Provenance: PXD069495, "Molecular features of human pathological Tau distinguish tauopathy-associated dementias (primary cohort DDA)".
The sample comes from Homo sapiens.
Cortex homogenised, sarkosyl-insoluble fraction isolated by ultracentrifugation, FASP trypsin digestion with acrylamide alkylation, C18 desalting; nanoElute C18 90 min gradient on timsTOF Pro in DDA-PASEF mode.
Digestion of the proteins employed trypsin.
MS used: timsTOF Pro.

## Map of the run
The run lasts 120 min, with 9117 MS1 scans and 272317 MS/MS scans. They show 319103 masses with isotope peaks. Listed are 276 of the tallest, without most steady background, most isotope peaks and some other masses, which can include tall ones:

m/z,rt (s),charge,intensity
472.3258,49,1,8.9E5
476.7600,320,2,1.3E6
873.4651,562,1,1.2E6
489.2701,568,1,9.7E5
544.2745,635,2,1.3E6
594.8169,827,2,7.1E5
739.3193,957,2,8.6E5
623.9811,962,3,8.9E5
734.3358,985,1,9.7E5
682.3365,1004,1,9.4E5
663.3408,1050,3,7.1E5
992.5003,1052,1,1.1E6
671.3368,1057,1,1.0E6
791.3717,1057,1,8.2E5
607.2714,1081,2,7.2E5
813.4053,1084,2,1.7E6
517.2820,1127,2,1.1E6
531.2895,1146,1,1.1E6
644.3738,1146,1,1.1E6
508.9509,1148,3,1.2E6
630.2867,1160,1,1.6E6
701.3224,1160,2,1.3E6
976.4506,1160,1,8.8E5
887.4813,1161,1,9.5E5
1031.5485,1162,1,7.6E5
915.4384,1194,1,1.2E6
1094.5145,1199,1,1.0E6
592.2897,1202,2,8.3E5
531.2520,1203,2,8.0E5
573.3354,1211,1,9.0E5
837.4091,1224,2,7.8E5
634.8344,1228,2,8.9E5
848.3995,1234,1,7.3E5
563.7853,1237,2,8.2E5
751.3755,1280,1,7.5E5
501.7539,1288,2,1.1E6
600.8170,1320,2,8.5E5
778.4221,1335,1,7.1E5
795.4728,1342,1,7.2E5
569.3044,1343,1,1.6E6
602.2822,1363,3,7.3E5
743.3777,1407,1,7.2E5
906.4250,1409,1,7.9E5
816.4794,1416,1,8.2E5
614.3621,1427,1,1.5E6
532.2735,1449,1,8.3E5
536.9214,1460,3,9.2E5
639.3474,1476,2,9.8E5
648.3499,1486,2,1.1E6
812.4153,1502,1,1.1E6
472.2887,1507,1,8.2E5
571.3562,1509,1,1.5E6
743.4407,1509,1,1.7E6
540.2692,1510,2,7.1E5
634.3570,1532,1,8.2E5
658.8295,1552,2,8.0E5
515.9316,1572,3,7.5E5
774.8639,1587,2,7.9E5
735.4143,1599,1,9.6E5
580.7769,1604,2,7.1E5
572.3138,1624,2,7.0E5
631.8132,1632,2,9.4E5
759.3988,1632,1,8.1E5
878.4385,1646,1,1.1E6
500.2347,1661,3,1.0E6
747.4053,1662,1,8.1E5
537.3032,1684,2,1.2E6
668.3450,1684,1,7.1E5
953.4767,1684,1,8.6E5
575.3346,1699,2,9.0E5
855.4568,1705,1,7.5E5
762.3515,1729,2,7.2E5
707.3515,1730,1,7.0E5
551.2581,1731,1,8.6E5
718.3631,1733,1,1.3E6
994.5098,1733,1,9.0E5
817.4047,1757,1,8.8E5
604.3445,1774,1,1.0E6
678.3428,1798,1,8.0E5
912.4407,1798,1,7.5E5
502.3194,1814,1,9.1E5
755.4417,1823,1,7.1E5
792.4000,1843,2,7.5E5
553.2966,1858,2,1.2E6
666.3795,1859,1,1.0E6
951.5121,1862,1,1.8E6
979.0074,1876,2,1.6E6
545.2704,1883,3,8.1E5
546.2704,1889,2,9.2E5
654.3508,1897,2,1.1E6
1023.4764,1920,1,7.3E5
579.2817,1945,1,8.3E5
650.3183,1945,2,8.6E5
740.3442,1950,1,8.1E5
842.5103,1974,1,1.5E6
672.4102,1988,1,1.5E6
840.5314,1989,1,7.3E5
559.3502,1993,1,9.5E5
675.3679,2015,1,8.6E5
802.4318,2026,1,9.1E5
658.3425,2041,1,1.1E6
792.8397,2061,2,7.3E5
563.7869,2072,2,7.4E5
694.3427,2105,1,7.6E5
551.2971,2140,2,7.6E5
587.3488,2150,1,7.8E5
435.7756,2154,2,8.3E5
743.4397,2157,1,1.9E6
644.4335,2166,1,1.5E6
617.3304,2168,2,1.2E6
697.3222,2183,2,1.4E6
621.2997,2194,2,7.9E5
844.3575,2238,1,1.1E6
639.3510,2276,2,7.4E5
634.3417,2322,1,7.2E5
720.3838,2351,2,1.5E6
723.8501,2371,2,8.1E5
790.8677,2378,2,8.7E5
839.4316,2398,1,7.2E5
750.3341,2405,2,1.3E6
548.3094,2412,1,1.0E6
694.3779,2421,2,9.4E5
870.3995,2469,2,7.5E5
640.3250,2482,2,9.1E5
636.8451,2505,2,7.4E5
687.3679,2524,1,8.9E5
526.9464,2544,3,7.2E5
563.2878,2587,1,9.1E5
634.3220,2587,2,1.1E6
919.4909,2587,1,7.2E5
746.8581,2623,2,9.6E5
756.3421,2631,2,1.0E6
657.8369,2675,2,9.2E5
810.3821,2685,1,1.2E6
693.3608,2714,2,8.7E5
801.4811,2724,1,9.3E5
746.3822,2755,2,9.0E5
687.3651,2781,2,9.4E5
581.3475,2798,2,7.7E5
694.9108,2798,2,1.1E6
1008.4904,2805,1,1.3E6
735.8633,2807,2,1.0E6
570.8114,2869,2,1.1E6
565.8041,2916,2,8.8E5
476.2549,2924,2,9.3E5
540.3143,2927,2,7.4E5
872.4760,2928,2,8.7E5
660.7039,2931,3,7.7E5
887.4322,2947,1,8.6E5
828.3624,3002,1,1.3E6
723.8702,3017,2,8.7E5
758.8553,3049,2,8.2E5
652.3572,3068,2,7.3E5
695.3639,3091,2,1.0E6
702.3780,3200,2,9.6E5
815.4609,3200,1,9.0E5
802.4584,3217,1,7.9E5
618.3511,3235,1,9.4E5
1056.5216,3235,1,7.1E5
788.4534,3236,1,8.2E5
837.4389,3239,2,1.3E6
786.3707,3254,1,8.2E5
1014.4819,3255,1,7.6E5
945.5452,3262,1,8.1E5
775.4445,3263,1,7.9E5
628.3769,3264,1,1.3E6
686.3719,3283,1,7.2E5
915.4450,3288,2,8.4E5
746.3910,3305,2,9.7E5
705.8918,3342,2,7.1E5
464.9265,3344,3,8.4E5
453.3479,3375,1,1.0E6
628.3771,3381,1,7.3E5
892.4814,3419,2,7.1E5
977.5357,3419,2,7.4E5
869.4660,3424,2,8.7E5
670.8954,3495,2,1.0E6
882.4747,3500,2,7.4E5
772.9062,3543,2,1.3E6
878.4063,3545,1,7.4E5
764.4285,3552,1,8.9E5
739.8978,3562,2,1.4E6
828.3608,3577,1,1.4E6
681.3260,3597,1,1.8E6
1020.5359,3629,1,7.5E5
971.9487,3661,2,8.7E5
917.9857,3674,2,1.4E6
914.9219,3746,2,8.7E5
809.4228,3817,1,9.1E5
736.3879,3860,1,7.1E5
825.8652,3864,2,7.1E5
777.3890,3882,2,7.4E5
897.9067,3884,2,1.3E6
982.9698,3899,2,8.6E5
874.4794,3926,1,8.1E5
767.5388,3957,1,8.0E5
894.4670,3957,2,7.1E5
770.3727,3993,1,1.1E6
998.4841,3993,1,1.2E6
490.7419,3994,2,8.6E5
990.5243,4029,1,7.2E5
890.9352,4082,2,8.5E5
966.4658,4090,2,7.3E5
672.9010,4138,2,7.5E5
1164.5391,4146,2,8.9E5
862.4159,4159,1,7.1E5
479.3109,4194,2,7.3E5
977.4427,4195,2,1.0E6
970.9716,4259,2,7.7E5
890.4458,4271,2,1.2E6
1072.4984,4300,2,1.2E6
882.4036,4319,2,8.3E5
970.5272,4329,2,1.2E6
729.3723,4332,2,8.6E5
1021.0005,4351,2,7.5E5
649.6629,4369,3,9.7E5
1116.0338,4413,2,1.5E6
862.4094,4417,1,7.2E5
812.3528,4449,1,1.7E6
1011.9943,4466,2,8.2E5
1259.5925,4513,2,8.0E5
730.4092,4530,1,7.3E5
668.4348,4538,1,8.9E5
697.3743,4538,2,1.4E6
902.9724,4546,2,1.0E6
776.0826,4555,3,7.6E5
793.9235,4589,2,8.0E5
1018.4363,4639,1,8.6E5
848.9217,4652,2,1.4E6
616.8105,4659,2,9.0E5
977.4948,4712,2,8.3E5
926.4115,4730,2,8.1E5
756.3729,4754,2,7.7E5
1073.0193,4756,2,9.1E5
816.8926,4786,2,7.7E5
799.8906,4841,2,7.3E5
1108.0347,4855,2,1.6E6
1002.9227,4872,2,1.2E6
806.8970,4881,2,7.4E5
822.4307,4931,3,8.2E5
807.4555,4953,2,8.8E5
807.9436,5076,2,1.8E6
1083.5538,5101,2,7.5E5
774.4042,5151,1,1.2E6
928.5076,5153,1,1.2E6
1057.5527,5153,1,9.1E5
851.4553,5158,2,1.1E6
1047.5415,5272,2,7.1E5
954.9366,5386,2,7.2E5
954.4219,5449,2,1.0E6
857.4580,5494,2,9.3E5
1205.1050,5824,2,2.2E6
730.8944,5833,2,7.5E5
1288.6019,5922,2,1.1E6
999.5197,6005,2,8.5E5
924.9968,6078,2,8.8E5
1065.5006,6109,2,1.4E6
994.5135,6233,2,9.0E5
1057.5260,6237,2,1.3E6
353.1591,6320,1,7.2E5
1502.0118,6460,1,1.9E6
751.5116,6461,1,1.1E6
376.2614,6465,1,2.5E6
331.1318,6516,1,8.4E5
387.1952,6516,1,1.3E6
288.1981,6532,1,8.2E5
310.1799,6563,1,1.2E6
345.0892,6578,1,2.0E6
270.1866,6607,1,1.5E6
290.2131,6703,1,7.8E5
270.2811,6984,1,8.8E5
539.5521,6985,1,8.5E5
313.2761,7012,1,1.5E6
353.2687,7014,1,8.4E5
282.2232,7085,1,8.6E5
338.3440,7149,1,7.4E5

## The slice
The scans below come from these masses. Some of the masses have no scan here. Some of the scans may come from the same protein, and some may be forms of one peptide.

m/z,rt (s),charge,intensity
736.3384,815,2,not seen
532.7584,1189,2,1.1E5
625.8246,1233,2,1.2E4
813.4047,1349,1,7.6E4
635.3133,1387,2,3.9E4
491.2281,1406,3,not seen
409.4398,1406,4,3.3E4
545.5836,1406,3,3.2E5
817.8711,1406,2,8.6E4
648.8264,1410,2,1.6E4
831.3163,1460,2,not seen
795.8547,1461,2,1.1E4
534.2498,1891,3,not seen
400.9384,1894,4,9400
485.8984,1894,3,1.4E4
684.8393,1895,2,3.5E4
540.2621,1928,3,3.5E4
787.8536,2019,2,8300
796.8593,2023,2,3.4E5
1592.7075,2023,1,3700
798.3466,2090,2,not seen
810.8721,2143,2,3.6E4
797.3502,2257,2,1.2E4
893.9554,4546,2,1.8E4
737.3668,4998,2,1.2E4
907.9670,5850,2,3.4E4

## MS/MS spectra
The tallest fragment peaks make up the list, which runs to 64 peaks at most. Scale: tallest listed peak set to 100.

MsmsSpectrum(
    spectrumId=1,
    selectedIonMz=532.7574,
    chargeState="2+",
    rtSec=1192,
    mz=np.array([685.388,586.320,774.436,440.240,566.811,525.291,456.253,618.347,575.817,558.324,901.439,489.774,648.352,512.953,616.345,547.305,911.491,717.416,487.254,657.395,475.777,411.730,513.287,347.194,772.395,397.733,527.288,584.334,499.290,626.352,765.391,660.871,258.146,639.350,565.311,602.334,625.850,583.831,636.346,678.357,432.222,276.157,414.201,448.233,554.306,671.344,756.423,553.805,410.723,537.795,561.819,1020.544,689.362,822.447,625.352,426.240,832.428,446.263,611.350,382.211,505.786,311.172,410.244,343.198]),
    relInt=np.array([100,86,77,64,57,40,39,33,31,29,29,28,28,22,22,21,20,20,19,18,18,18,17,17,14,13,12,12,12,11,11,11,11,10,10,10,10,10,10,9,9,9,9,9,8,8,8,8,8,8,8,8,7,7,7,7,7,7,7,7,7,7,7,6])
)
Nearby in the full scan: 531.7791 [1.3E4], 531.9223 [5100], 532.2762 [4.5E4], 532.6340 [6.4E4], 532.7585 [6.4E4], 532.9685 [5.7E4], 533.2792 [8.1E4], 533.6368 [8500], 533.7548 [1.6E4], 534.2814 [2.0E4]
Best match: YET[-18.0106]SGIGEAR (30%); YETS[-18.0106]GIGEAR (5%)
The doubt is over which residue is modified.
Annotation (best match):
- y4+, 432.22
- y5-H2O+, 527.29
- y6+, 602.33
- y7-H2O+, 671.34
- y7+, 689.36
- y8+, 772.40
- y9+, 901.44

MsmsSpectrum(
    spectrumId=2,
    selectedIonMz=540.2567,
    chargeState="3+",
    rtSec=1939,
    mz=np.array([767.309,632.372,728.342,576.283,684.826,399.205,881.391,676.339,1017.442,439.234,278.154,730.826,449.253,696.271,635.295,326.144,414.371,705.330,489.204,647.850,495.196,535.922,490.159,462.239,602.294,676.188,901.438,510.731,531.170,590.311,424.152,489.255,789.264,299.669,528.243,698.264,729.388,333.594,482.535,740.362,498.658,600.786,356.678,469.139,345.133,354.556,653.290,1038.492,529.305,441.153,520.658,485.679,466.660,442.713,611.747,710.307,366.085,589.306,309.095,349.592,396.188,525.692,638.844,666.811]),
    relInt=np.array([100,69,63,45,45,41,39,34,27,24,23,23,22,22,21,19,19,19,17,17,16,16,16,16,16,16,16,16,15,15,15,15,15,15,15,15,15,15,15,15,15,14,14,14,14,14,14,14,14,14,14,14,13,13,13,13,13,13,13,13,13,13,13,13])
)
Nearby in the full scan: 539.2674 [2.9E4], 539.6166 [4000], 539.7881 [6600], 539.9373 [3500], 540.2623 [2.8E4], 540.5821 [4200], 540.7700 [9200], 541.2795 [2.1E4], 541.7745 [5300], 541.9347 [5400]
Best match: YSTHLHLAEDC[+71.0371]MK (99%)
Annotation:
- y2+, 278.15
- int. STH, 326.14
- int. STHL, 439.23
- b8++, 462.24
- int. THLH, 489.26
- int. AEDC[+71.0371], 490.16
- b5+, 602.29
- y11++, 684.83
- y5+, 696.27
- y12++, 728.34
- y6+, 767.31

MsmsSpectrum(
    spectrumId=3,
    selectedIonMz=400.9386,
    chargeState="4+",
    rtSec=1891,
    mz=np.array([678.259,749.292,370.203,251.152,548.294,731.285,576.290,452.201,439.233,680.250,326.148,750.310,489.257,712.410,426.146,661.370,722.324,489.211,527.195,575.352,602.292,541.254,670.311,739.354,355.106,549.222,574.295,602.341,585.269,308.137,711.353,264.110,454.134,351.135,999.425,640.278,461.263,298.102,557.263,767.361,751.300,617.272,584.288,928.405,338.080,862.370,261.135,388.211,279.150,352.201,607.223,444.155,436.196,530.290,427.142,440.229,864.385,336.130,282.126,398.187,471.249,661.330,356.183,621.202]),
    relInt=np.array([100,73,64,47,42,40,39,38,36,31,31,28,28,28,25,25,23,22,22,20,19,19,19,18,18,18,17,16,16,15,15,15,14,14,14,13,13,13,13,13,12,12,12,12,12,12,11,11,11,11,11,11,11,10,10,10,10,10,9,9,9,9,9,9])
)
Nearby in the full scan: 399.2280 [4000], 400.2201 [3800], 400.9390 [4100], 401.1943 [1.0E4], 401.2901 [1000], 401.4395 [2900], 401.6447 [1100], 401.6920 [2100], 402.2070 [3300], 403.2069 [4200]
Relative to scan 2, the neutral mass is about 18.02 Da lighter. Recurring here: that scan's b5+. Shifted by that mass: that scan's y5+ to 678.26, y6+ to 749.29.
Best match: YSTHLHLAED[-18.0106]C[+71.0371]MK (80%); YSTHLHLAE[-18.0106]DC[+71.0371]MK (10%)
The doubt is over which residue is modified.
Annotation (best match):
- int. AED[-18.0106], 298.10
- int. STH-H2O, 308.14
- int. STH, 326.15
- int. THL, 352.20
- int. HLH, 388.21
- int. STHL, 439.23
- y3+, 452.20
- b4+, 489.21
- int. THLH, 489.26
- y4+, 549.22
- a5+, 574.30
- b5-H2O+, 584.29
- b5+, 602.29
- y5+, 678.26
- a6+, 711.35
- y6-H2O+, 731.29
- b6+, 739.35
- y6+, 749.29
- y7+, 862.37
- y8+, 999.43

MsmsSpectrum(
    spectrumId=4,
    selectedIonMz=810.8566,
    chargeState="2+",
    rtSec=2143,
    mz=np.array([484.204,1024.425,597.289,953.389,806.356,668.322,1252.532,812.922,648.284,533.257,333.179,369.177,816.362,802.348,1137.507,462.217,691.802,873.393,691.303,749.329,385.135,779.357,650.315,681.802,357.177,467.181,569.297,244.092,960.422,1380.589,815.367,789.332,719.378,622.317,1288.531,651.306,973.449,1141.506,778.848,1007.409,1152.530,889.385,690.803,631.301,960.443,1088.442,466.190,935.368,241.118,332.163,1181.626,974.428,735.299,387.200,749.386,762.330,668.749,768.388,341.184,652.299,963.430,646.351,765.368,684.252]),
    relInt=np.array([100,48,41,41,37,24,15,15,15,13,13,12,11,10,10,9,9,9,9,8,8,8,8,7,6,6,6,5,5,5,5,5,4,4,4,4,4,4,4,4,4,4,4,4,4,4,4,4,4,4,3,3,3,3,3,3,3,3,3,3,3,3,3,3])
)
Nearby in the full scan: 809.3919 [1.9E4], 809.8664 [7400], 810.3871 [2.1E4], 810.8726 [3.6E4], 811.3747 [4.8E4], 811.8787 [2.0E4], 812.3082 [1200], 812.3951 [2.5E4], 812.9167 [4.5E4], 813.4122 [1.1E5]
Best match: no peptide assigned

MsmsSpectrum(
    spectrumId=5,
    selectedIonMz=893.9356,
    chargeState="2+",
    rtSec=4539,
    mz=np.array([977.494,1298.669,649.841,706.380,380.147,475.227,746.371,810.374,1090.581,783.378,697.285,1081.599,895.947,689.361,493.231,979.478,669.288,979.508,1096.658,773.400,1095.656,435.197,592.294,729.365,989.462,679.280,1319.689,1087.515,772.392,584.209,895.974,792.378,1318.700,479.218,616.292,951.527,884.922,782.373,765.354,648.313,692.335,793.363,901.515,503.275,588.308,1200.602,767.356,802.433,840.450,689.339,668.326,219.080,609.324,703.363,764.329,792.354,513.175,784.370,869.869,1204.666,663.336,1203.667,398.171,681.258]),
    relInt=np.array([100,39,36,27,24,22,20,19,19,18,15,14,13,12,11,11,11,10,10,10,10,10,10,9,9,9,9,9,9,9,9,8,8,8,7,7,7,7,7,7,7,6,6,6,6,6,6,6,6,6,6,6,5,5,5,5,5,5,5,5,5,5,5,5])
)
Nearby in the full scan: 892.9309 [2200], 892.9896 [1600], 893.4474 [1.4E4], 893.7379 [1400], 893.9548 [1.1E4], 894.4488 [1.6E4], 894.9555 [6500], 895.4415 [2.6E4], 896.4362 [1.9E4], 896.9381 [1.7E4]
Best match: AM[+15.9949]SYDLLPIENDVYK (90%)
Annotation:
- b2+, 219.08
- int. SYDL, 479.22
- b5+, 584.21
- int. PIENDV, 668.33
- b6-H2O+, 679.28
- b6+, 697.29
- b7-CH4SO+, 746.37
- y6+, 767.36
- a7+, 782.37
- b7-H2O+, 792.35
- b7+, 810.37
- precursor-H2O++, 884.92
- y8+, 977.49
- y9+, 1090.58
- y10+, 1203.67
- y10+ isotope, 1204.67
- y11+, 1318.70

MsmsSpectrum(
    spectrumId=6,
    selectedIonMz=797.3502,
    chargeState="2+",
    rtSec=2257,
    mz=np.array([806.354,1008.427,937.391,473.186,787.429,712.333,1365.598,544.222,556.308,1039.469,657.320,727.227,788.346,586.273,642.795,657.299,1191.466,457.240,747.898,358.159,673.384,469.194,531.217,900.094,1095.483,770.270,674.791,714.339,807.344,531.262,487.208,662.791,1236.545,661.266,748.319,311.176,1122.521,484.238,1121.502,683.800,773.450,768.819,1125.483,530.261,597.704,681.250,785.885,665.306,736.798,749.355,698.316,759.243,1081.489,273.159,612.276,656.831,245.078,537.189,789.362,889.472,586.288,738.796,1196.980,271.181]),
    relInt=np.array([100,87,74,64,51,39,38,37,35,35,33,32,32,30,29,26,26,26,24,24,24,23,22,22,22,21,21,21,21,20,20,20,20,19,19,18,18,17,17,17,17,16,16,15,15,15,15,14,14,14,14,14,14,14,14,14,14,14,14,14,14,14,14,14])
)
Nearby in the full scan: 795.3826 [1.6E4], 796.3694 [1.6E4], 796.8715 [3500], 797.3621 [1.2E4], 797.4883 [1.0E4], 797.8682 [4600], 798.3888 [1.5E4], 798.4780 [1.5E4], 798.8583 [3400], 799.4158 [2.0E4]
Best match: VEQ[+0.9840]DLAMGTDAEGEK (85%)
Annotation:
- b3+, 358.16
- y9++, 469.19
- b4+, 473.19
- b5+, 586.27
- b6+, 657.30
- y13-NH3++, 674.79
- b7+, 788.35
- y8+, 806.35
- y9+, 937.39
- y10+, 1008.43
- y11+, 1121.50
- y12+, 1236.55
- y13+, 1365.60

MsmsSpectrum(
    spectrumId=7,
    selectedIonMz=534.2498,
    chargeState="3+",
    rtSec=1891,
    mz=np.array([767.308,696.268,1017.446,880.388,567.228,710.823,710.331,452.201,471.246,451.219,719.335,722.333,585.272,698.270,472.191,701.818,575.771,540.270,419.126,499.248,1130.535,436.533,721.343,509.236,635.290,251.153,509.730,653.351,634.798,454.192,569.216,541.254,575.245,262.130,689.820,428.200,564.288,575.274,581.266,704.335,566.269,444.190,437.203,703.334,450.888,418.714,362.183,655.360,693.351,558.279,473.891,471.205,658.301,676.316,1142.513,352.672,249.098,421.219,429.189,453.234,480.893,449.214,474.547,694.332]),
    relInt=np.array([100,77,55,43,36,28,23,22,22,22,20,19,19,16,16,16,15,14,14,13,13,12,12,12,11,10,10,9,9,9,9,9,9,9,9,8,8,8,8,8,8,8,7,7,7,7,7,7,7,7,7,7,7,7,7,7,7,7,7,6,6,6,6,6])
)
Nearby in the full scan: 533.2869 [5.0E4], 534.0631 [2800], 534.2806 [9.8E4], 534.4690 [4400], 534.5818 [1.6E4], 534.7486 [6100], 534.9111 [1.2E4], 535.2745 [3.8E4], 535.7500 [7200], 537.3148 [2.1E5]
Compared with scan 2, the neutral mass is about 18.02 Da lighter. Shared peaks include scan 2's y5+ and y6+. Moved by the same mass, divided by the ion's charge: scan 2's b8++ to 453.23, y12++ to 719.34.
Best match: YST[-18.0106]HLHLAEDC[+71.0371]MK (50%); YS[-18.0106]THLHLAEDC[+71.0371]MK (35%)
The doubt is over which residue is modified.
Annotation (best match):
- int. EDC[+71.0371], 419.13
- int. ST[-18.0106]HL, 421.22
- y3+, 452.20
- b8++, 453.23
- b4+, 471.21
- int. T[-18.0106]HLH, 471.25
- y8++, 509.24
- b5-H2O+, 566.27
- y4+, 567.23
- b10++, 575.27
- a6+, 693.35
- y5+, 696.27
- b6-H2O+, 703.33
- y12-H2O++, 710.33
- y12-NH3++, 710.82
- y12++, 719.34
- b6+, 721.34
- y6+, 767.31
- y7+, 880.39
- y8+, 1017.45
- y9+, 1130.54

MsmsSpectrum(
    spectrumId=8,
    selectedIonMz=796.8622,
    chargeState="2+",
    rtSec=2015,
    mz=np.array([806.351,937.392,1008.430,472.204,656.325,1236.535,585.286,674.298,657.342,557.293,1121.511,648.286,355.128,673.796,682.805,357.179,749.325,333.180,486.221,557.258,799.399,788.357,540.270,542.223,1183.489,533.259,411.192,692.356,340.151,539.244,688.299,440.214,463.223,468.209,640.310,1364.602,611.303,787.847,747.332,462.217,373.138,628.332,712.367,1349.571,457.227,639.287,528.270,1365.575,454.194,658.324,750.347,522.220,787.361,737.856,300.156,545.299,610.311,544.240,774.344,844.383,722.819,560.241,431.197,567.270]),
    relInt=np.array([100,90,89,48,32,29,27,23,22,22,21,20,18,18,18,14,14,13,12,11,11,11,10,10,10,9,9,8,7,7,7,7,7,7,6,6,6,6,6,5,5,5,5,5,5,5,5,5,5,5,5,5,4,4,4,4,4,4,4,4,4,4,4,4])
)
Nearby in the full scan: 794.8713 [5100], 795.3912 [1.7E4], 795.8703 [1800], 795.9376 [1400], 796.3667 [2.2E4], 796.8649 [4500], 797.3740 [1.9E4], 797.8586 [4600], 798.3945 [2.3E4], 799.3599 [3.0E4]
Compared with scan 6, the neutral mass is about 0.98 Da lighter. The peaks in common include scan 6's y8+, y9+, y10+, y11+ and y12+. Moved by the same mass: scan 6's b3+ to 357.18, b4+ to 472.20, b5+ to 585.29, b6+ to 656.33, b7+ to 787.36.
Best match: VEQDLAMGTDAEGEK (99%)
Annotation:
- int. DLA, 300.16
- y3+, 333.18
- b3-NH3+, 340.15
- int. EQD-H2O, 355.13
- b3+, 357.18
- int. EQD, 373.14
- int. DLAM, 431.20
- b4-H2O+, 454.19
- y4+, 462.22
- b4+, 472.20
- int. EQDL, 486.22
- y5+, 533.26
- a5+, 557.29
- b5-H2O+, 567.27
- b5+, 585.29
- a6+, 628.33
- b6-NH3+, 639.29
- y6+, 648.29
- b6+, 656.33
- y13-H2O++, 673.80
- y13-NH3++, 674.30
- y13++, 682.81
- y14++, 747.33
- y7+, 749.33
- b7+, 787.36
- precursor-H2O++, 787.85
- precursor-NH3++, 788.36
- y8+, 806.35
- b8+, 844.38
- y9+, 937.39
- y10+, 1008.43
- y11+, 1121.51
- y12+, 1236.54
- y13+, 1364.60

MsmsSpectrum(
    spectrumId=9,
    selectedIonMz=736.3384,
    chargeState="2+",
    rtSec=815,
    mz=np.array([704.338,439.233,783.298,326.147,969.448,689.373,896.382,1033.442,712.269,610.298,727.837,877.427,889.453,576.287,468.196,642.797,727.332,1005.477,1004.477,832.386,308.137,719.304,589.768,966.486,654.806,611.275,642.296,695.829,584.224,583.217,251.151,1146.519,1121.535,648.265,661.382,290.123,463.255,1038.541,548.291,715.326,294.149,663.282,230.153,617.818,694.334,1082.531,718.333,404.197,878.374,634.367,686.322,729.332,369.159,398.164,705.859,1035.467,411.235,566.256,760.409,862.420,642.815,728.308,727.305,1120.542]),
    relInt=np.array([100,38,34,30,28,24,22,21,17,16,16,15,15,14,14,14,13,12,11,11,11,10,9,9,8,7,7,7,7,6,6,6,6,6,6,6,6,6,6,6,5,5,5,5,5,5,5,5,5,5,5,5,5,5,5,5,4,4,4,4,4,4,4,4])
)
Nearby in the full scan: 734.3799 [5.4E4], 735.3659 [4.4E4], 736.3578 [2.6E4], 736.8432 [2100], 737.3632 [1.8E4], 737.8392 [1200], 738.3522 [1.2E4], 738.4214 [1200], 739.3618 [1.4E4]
Best match: STHLHLAEDC[+71.0371]M[+15.9949]K (99%)
Annotation:
- int. HL, 251.15
- y2+, 294.15
- b3-H2O+, 308.14
- b3+, 326.15
- y3-CH4SO+, 404.20
- a4+, 411.24
- b4+, 439.23
- y3+, 468.20
- a5+, 548.29
- b5+, 576.29
- y4+, 583.22
- b10++, 589.77
- y10-CH4SO++, 610.30
- y10++, 642.30
- y5-CH4SO+, 648.27
- a6+, 661.38
- b11++, 663.28
- b6+, 689.37
- precursor-CH4SO++, 704.34
- y5+, 712.27
- y6-CH4SO+, 719.30
- precursor-H2O++, 727.33
- precursor-H2O++ isotope, 727.84
- b7+, 760.41
- y6+, 783.30
- y7-CH4SO+, 832.39
- y7-H2O+, 878.37
- b8+, 889.45
- y7+, 896.38
- y8-CH4SO+, 969.45
- b9+, 1004.48
- b9+ isotope, 1005.48
- y8+, 1033.44
- y9-CH4SO+, 1082.53
- y9+, 1146.52

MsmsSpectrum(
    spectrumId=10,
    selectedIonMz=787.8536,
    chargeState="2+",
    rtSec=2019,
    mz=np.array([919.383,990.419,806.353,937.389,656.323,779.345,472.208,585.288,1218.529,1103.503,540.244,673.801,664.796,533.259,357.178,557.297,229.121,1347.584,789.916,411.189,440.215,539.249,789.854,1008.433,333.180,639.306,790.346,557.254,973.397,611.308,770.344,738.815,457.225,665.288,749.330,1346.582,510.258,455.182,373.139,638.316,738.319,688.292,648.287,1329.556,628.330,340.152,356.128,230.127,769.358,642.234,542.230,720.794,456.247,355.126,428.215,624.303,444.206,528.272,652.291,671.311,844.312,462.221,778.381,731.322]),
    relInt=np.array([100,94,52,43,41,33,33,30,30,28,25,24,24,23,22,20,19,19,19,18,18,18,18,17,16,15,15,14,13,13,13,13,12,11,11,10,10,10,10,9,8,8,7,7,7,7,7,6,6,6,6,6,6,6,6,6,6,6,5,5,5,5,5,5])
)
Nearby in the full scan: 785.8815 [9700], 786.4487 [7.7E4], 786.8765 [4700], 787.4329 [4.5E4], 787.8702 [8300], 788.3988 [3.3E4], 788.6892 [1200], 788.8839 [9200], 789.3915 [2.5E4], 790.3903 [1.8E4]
Best match: VEQDLAMGT[-18.0106]DAEGEK (35%)
Annotation:
- b2+, 229.12
- b2+ isotope, 230.13
- y3+, 333.18
- b3-NH3+, 340.15
- int. EQD-H2O, 355.13
- b3+, 357.18
- int. EQD, 373.14
- int. QDLA, 428.22
- y4-H2O+, 444.21
- b4-NH3+, 455.18
- y4+, 462.22
- b4+, 472.21
- y5+, 533.26
- a5+, 557.30
- b5+, 585.29
- a6+, 628.33
- b6-H2O+, 638.32
- b6-NH3+, 639.31
- y6+, 648.29
- b6+, 656.32
- y13-H2O++, 664.80
- y13-NH3++, 665.29
- y13++, 673.80
- y7+, 731.32
- y14++, 738.32
- y14++ isotope, 738.82
- b7-H2O+, 769.36
- b7-NH3+, 770.34
- precursor-NH3++, 779.35
- y9+, 919.38
- y10-NH3+, 973.40
- y10+, 990.42
- y11+, 1103.50
- y12+, 1218.53
- y13-NH3+, 1329.56
- y13+, 1346.58

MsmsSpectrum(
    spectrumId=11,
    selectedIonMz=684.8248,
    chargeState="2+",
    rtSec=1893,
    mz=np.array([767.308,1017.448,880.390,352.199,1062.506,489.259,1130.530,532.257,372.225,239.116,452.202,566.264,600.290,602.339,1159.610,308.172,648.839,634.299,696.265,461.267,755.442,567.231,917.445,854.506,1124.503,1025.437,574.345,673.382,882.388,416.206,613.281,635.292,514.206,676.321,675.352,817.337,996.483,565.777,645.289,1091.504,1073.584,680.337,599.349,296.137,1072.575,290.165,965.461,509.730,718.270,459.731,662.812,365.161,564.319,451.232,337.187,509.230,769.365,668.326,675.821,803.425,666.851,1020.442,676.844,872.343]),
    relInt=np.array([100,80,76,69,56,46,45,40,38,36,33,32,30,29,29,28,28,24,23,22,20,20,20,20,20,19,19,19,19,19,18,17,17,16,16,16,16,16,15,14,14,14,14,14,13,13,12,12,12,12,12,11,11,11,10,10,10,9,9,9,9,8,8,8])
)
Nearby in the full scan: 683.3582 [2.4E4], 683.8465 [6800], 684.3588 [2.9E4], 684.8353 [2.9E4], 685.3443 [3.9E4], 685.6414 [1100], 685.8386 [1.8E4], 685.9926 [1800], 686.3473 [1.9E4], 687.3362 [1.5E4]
Compared with scan 2, the neutral mass is about 250.11 Da lighter. The peaks in common include that scan's y5+ and y6+. Shifted by that mass, divided by the ion's charge: scan 2's b8++ to 337.19 (b6++ here).
Best match: THLHLAEDC[+71.0371]MK (99%)
Annotation:
- b2+, 239.12
- b6++, 337.19
- b3+, 352.20
- int. HLAE, 451.23
- y3+, 452.20
- a4+, 461.27
- b4+, 489.26
- y8++, 509.23
- y8++ isotope, 509.73
- y9++, 565.78
- y4+, 567.23
- a5+, 574.35
- b5+, 602.34
- y10++, 634.30
- b6+, 673.38
- precursor-H2O++, 675.82
- precursor-NH3++, 676.32
- y5+, 696.27
- y6+, 767.31
- y7+, 880.39
- b8+, 917.45
- y8+, 1017.45
- b9+, 1091.50
- y9+, 1130.53

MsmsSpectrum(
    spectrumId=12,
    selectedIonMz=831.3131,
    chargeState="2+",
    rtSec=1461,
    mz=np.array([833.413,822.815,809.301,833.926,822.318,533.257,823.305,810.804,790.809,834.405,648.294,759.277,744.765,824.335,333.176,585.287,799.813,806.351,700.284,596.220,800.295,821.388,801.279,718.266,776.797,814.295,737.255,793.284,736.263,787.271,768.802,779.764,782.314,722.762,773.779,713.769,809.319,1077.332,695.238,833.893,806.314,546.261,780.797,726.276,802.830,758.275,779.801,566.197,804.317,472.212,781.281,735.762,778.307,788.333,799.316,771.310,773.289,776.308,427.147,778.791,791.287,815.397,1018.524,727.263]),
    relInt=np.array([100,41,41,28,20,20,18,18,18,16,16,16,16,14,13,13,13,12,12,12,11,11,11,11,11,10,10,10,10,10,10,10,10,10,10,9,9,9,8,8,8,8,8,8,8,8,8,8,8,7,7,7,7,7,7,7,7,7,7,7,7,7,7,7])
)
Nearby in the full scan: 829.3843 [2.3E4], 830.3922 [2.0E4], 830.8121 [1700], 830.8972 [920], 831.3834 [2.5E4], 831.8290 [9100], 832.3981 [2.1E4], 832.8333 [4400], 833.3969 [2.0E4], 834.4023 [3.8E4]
Best match: no peptide assigned

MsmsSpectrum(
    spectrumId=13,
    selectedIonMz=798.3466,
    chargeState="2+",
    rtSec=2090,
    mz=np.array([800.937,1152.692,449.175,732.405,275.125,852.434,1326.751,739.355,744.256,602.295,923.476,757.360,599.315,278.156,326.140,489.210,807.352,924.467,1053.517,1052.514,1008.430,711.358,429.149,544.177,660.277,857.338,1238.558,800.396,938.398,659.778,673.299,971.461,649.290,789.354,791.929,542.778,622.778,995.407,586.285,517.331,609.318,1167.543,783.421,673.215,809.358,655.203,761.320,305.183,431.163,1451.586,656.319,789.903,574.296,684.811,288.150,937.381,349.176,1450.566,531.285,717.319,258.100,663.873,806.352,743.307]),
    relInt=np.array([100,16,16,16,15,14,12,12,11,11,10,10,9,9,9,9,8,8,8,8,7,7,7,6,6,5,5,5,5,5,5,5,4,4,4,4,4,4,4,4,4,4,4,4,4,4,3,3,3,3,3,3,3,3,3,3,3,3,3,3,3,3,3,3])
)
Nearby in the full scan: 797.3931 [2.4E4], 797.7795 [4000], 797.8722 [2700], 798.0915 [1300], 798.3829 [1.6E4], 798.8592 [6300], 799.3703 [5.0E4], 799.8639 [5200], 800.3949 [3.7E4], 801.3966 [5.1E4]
Against scan 2, this peptide measures about 23.07 Da lighter. Shared peaks include that scan's b5+ and y2+. Moved by the same mass, divided by the ion's charge: that scan's y5+ to 673.22, y6+ to 744.26, y11++ to 673.30.
Best match: YSTHLHLAEDC[+47.9847]MK (90%)
Annotation:
- y2+, 278.16
- y3+, 429.15
- b4+, 489.21
- y4+, 544.18
- a5+, 574.30
- b5+, 602.30
- y10++, 622.78
- y5-H2O+, 655.20
- b11++, 659.78
- b11++ isotope, 660.28
- y5+, 673.22
- y11++, 673.30
- a6+, 711.36
- b6+, 739.36
- y6+, 744.26
- precursor-H2O++, 789.35
- b7+, 852.43
- y7+, 857.34
- b8+, 923.48
- b9+, 1052.51
- b9+ isotope, 1053.52
- b10+, 1167.54

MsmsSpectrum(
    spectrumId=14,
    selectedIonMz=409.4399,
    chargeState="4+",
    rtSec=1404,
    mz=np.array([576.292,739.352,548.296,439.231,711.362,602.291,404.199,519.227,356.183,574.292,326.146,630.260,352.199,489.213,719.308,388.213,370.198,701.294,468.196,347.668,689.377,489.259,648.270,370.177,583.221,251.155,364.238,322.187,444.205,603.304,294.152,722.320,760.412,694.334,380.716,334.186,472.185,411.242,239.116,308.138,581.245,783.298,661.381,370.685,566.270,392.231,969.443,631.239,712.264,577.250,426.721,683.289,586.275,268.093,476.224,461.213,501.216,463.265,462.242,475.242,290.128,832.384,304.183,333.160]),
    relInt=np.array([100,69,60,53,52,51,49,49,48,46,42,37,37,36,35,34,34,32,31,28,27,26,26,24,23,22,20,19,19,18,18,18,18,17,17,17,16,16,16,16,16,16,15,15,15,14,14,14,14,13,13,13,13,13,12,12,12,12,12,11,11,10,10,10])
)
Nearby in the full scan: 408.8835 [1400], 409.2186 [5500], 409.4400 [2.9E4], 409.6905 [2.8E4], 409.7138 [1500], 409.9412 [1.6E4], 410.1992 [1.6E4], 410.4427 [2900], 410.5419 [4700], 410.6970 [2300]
Relative to scan 2, the neutral mass is about 15.98 Da heavier. Recurring here: scan 2's b5+ and b8++. Shifted by that mass: scan 2's y5+ to 712.26, y6+ to 783.30.
Best match: YSTHLHLAEDC[+71.0371]M[+15.9949]K (99%)
Annotation:
- y2+, 294.15
- b6++, 370.18
- y3-CH4SO+, 404.20
- b7++, 426.72
- a4+, 461.21
- b8++, 462.24
- y3+, 468.20
- b4+, 489.21
- y4+, 583.22
- b5+, 602.29
- a6+, 711.36
- y5+, 712.26
- b6+, 739.35
- y6+, 783.30
- y7-CH4SO+, 832.38
- y8-CH4SO+, 969.44

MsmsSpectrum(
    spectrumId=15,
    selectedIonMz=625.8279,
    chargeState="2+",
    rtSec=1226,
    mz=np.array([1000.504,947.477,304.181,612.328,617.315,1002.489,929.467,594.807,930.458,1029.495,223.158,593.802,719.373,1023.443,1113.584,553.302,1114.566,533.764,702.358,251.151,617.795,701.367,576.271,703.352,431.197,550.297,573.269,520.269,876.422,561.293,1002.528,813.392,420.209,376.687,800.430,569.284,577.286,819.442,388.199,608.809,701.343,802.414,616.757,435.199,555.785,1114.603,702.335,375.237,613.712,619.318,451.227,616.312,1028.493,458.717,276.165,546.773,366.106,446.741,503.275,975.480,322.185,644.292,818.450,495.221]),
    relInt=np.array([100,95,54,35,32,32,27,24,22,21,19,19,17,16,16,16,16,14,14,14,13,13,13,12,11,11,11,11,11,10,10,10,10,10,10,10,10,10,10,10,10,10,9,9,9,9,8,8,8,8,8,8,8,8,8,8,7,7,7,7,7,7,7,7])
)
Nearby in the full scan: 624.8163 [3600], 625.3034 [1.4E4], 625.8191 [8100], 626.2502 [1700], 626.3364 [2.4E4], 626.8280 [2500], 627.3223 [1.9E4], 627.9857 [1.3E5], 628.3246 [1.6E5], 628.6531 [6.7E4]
Best match: HIAEVS[-18.0106]QEVTR (60%); HIAEVSQE[-18.0106]VTR (25%)
The doubt is over which residue is modified.
Annotation (best match):
- a2+, 223.16
- b2+, 251.15
- y2+, 276.17
- b3-H2O+, 304.18
- b3+, 322.19
- y3+, 375.24
- b4+, 451.23
- b5+, 550.30
- precursor-NH3++, 617.32
- b6+, 619.32
- y6+, 701.37
- y7+, 800.43
- b8+, 876.42
- y8+, 929.47
- b9+, 975.48
- y9+, 1000.50
- y10+, 1113.58

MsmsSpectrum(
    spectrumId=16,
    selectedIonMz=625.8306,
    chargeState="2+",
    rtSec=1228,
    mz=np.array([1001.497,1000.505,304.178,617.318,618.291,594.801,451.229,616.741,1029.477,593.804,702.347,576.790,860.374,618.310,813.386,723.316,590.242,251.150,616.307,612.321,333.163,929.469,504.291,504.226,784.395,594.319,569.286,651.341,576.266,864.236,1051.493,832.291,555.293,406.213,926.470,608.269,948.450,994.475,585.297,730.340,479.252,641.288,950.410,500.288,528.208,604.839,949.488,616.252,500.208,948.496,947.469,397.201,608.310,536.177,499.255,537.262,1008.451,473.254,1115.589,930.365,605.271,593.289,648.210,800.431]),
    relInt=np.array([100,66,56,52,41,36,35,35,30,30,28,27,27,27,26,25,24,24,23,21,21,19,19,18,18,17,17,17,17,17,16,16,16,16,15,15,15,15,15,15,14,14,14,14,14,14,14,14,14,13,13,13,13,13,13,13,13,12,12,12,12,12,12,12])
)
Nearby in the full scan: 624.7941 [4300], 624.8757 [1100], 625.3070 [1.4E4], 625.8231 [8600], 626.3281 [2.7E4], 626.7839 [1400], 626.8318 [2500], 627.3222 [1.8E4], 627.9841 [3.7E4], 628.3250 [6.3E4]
Best match: HIAEVSQEVT[-18.0106]R (15%); HIAEVS[-18.0106]QEVTR (10%); HIAEVSQE[-18.0106]VTR (10%)
The doubt is over which residue is modified.
Annotation (best match):
- b2+, 251.15
- b3-H2O+, 304.18
- b4+, 451.23
- precursor-NH3++, 617.32
- y7+, 800.43
- y8+, 929.47
- y9+, 1000.51

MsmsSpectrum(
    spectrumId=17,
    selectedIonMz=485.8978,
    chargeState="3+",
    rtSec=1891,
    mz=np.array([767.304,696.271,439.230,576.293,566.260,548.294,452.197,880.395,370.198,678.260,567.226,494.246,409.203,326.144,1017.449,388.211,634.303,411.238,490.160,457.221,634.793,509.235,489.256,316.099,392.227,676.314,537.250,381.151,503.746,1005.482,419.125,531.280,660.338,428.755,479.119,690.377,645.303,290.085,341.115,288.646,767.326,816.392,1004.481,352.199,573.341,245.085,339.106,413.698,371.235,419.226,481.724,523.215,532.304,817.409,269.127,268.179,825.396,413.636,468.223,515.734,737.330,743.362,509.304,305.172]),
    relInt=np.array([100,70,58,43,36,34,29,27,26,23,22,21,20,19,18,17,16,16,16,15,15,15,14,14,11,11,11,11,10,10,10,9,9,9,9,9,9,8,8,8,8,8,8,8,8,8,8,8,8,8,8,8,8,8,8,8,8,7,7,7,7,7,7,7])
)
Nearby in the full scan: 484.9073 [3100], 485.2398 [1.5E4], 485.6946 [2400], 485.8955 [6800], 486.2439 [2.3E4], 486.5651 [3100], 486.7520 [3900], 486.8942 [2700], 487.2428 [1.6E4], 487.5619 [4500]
Compared with scan 9, the neutral mass is about 15.99 Da lighter. Shared peaks include that scan's b3+, b4+, b5+ and b9+. Shifted by that mass: that scan's y3+ to 452.20, y4+ to 567.23, y5+ to 696.27, y6+ to 767.30, y7+ to 880.40.
Best match: STHLHLAEDC[+71.0371]MK (99%)
Annotation:
- b5++, 288.65
- b3+, 326.14
- int. THL, 352.20
- int. HLH, 388.21
- a4+, 411.24
- int. EDC[+71.0371], 419.13
- b4+, 439.23
- y3+, 452.20
- int. THLH, 489.26
- int. AEDC[+71.0371], 490.16
- y8++, 509.24
- a5+, 548.29
- y4+, 567.23
- b5+, 576.29
- y10++, 634.30
- y11-NH3++, 676.31
- y5-H2O+, 678.26
- y5+, 696.27
- y6+, 767.30
- y7+, 880.40
- b9+, 1004.48
- b9+ isotope, 1005.48
- y8+, 1017.45

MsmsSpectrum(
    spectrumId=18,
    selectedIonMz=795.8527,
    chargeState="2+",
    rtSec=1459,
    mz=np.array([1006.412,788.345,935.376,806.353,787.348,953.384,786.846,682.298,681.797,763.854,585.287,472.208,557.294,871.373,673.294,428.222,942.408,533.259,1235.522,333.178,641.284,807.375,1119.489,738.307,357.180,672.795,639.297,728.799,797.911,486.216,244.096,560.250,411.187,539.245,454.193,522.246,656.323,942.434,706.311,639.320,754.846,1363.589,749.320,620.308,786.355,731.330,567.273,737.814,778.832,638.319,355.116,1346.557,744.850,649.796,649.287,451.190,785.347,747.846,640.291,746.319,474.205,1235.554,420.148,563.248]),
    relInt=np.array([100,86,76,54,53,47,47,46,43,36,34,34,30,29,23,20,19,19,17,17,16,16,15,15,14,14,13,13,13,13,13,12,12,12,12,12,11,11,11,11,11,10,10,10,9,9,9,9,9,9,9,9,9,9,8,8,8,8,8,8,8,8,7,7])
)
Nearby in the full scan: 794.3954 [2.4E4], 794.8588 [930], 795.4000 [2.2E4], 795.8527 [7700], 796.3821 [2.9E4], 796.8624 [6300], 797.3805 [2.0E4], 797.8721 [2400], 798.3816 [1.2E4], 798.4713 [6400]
Best match: no confident match

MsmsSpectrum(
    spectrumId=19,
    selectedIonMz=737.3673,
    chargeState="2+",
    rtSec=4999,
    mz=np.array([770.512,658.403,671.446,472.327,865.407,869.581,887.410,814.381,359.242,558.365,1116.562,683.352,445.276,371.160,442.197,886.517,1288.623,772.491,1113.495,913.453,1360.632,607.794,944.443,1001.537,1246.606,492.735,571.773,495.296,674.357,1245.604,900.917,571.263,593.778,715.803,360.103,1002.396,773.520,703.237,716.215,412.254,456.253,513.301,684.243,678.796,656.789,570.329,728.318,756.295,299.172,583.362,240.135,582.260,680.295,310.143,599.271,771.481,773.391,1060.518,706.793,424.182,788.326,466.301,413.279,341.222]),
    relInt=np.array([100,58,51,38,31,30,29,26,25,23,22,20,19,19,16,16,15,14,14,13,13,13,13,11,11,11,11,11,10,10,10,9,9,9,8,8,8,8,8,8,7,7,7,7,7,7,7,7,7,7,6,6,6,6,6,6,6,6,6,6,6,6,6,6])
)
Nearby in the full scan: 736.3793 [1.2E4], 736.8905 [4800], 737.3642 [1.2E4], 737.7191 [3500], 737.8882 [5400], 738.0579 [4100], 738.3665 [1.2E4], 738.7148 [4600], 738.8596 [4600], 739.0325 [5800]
Best match: LDEDDDLWIALR (99%)
Annotation:
- y3+, 359.24
- int. DED, 360.10
- y4+, 472.33
- y5+, 658.40
- b6+, 703.24
- y6+, 771.48
- y7+, 886.52
- y8+, 1001.54
- b8+, 1002.40
- y9+, 1116.56
- y10+, 1245.60
- y10+ isotope, 1246.61
- y11+, 1360.63

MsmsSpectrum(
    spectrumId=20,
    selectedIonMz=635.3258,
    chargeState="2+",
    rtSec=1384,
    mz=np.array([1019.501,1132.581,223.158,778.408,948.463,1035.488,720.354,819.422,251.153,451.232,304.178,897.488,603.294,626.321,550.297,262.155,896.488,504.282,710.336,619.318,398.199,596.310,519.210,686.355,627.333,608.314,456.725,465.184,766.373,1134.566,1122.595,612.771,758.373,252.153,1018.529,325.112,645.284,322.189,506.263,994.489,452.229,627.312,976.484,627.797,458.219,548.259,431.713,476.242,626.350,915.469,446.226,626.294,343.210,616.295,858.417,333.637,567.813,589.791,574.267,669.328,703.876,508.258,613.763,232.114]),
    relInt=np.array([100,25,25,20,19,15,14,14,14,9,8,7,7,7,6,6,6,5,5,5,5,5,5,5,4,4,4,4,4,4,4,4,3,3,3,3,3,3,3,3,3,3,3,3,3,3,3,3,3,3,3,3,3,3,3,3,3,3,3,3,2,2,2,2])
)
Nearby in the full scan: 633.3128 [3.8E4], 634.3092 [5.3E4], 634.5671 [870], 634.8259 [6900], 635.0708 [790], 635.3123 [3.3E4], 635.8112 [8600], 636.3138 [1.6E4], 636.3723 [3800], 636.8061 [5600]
Best match: HIAEVSQ[+0.9840]EVTR (99%)
Annotation:
- a2+, 223.16
- b2+, 251.15
- b3-H2O+, 304.18
- b3+, 322.19
- b4+, 451.23
- y4+, 504.28
- b5+, 550.30
- y5-NH3+, 616.30
- b6-H2O+, 619.32
- precursor-H2O++, 626.32
- y6+, 720.35
- b7+, 766.37
- y7+, 819.42
- y8+, 948.46
- b9-H2O+, 976.48
- b9+, 994.49
- y9+, 1019.50
- y10+, 1132.58

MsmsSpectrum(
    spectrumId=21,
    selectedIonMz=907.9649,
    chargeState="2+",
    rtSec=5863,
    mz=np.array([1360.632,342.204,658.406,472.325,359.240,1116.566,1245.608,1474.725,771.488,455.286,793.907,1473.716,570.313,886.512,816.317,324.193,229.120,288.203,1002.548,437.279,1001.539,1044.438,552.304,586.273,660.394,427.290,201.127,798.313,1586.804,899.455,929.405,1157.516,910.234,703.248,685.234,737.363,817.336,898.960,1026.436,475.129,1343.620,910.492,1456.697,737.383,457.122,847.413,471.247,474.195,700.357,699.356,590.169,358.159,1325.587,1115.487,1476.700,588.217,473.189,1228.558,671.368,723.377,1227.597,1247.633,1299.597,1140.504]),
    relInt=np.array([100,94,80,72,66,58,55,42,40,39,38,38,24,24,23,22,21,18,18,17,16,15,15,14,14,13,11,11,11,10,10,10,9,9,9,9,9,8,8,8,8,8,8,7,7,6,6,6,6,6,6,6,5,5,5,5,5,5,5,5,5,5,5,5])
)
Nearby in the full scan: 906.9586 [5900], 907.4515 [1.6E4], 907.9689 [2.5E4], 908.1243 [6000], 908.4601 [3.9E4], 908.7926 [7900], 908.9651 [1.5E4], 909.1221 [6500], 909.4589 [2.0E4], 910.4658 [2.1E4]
Against scan 19, the neutral mass is about 341.20 Da heavier. The peaks in common include scan 19's y4+, y5+, y6+, y7+, y8+, y9+, y10+ and y11+. Shifted by that mass: that scan's b6+ to 1044.44 (b9+ here).
Best match: EVLLDEDDDLWIALR (99%)
Annotation:
- a2+, 201.13
- b2+, 229.12
- y2+, 288.20
- b3-H2O+, 324.19
- b3+, 342.20
- int. LDE, 358.16
- y3+, 359.24
- a4+, 427.29
- b4-H2O+, 437.28
- b4+, 455.29
- int. LLDE, 471.25
- y4+, 472.33
- int. LDED, 473.19
- int. DEDD, 475.13
- b5-H2O+, 552.30
- b5+, 570.31
- y5+, 658.41
- b6+, 699.36
- y12++, 737.36
- y6+, 771.49
- y13++, 793.91
- y7+, 886.51
- precursor-H2O++, 898.96
- precursor-NH3++, 899.46
- b8+, 929.41
- y8+, 1001.54
- y8+ isotope, 1002.55
- b9-H2O+, 1026.44
- b9+, 1044.44
- y9+, 1116.57
- b10+, 1157.52
- y10-H2O+, 1227.60
- y10+, 1245.61
- b11-H2O+, 1325.59
- y11+, 1360.63
- b12+, 1456.70
- y12+, 1473.72
- y12+ isotope, 1474.73
- y13+, 1586.80

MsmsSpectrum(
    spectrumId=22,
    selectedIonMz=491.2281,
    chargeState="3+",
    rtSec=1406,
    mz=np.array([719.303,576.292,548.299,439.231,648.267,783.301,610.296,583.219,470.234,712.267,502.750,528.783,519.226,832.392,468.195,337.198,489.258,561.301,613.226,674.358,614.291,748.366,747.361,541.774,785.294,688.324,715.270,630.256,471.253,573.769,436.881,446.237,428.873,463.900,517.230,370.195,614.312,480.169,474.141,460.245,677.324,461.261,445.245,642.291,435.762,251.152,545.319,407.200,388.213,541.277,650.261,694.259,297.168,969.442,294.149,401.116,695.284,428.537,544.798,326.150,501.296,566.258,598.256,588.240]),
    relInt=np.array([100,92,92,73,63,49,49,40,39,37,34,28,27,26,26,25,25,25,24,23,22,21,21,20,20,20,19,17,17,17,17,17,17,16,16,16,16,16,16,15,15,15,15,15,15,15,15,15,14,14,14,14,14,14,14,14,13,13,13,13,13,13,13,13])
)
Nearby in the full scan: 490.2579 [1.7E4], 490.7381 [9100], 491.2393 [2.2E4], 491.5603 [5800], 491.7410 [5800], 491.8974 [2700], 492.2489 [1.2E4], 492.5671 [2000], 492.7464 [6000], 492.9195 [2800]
Same neutral mass as scan 9, at another charge, but 10 min later. Recurring here: that scan's b4+, b5+, y2+, y3+, y4+, y5+, y6+ and y10++.
Best match: STHLHLAEDC[+71.0371]M[+15.9949]K (99%)
Annotation:
- y2+, 294.15
- b3+, 326.15
- int. HLH, 388.21
- y10+++, 428.54
- y10+++ isotope, 428.87
- b4+, 439.23
- y3+, 468.20
- int. THLH, 489.26
- int. HLHL, 501.30
- b9++, 502.75
- y8++, 517.23
- y4-CH4SO+, 519.23
- y9-CH4SO++, 541.77
- a5+, 548.30
- y9++, 573.77
- b5+, 576.29
- y4+, 583.22
- y10-CH4SO++, 610.30
- y10++, 642.29
- y5-CH4SO+, 648.27
- y5-H2O+, 694.26
- y5+, 712.27
- y6-CH4SO+, 719.30
- y6+, 783.30
- y7-CH4SO+, 832.39

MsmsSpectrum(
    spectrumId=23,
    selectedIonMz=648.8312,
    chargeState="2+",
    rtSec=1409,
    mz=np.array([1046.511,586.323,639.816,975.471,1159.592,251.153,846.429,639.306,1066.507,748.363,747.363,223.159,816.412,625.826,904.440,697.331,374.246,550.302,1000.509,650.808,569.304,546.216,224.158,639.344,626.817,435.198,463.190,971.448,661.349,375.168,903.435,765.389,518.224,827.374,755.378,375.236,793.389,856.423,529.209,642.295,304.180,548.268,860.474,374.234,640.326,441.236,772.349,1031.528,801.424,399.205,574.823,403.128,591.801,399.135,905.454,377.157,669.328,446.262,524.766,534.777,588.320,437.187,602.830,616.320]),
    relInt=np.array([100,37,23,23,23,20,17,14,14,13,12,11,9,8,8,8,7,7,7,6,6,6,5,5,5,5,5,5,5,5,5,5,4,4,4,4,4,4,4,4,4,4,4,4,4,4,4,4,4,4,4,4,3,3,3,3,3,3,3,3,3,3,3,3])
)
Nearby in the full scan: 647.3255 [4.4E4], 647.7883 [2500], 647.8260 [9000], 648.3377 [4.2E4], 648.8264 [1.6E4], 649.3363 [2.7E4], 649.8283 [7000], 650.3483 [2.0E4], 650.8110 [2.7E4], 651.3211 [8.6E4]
Against scan 20, this peptide measures about 27.01 Da heavier. The peaks in common include scan 20's b2+ and b5+. Moved by the same mass: scan 20's b7+ to 793.39, y6+ to 747.36, y7+ to 846.43, y8+ to 975.47, y9+ to 1046.51.
Best match: HIAEVS[+27.9949]QEVTR (75%); HIAEVSQEVT[+27.9949]R (5%)
The doubt is over which residue is modified.
Annotation (best match):
- a2+, 223.16
- b2+, 251.15
- b3-H2O+, 304.18
- y3+, 375.24
- b5+, 550.30
- precursor-H2O++, 639.82
- precursor-NH3++, 640.33
- y6+, 747.36
- a7+, 765.39
- b7+, 793.39
- y7+, 846.43
- y8+, 975.47
- y9+, 1046.51
- y10+, 1159.59

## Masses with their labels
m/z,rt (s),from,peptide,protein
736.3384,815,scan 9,STHLHLAEDC[+71.0371]M[+15.9949]K,STXBP1
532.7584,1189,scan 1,YET[-18.0106]SGIGEAR (only a guess),"STXBP1, if the peptide is right"
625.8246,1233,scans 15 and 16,HIAEVS[-18.0106]QEVTR (site uncertain),STXBP1
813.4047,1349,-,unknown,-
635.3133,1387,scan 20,HIAEVSQ[+0.9840]EVTR,STXBP1
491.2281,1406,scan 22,STHLHLAEDC[+71.0371]M[+15.9949]K,STXBP1
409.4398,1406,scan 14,YSTHLHLAEDC[+71.0371]M[+15.9949]K,STXBP1
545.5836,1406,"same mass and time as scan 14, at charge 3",YSTHLHLAEDC[+71.0371]M[+15.9949]K,STXBP1
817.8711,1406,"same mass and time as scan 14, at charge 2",YSTHLHLAEDC[+71.0371]M[+15.9949]K,STXBP1
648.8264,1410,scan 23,HIAEVS[+27.9949]QEVTR (uncertain),"STXBP1, if the peptide is right"
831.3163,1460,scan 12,unknown,-
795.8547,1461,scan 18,unknown,-
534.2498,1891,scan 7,YST[-18.0106]HLHLAEDC[+71.0371]MK (site uncertain),STXBP1
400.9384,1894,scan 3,YSTHLHLAED[-18.0106]C[+71.0371]MK (site uncertain),STXBP1
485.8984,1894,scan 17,STHLHLAEDC[+71.0371]MK,STXBP1
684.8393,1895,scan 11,THLHLAEDC[+71.0371]MK,STXBP1
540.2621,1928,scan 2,YSTHLHLAEDC[+71.0371]MK,STXBP1
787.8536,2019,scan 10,VEQDLAMGT[-18.0106]DAEGEK (only a guess),"STXBP1, if the peptide is right"
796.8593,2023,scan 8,VEQDLAMGTDAEGEK,STXBP1
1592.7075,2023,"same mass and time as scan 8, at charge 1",VEQDLAMGTDAEGEK,STXBP1
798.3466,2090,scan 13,YSTHLHLAEDC[+47.9847]MK,STXBP1
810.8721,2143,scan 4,unknown,-
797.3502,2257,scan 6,VEQ[+0.9840]DLAMGTDAEGEK,STXBP1
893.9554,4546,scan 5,AM[+15.9949]SYDLLPIENDVYK,STXBP1
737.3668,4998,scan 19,LDEDDDLWIALR,STXBP1
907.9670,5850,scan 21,EVLLDEDDDLWIALR,STXBP1

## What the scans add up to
- Scans 2, 3, 5, 6, 7, 8, 9, 11, 13, 14, 15, 17, 19, 20, 21 and 22: 8 peptides of Syntaxin-binding protein 1 (STXBP1, P61764). These scans cover residues 251-265, 278-292, 295-305, 344-356 and 368-382 of its 594 residues. Scans 1, 10, 16 and 23 may belong here too.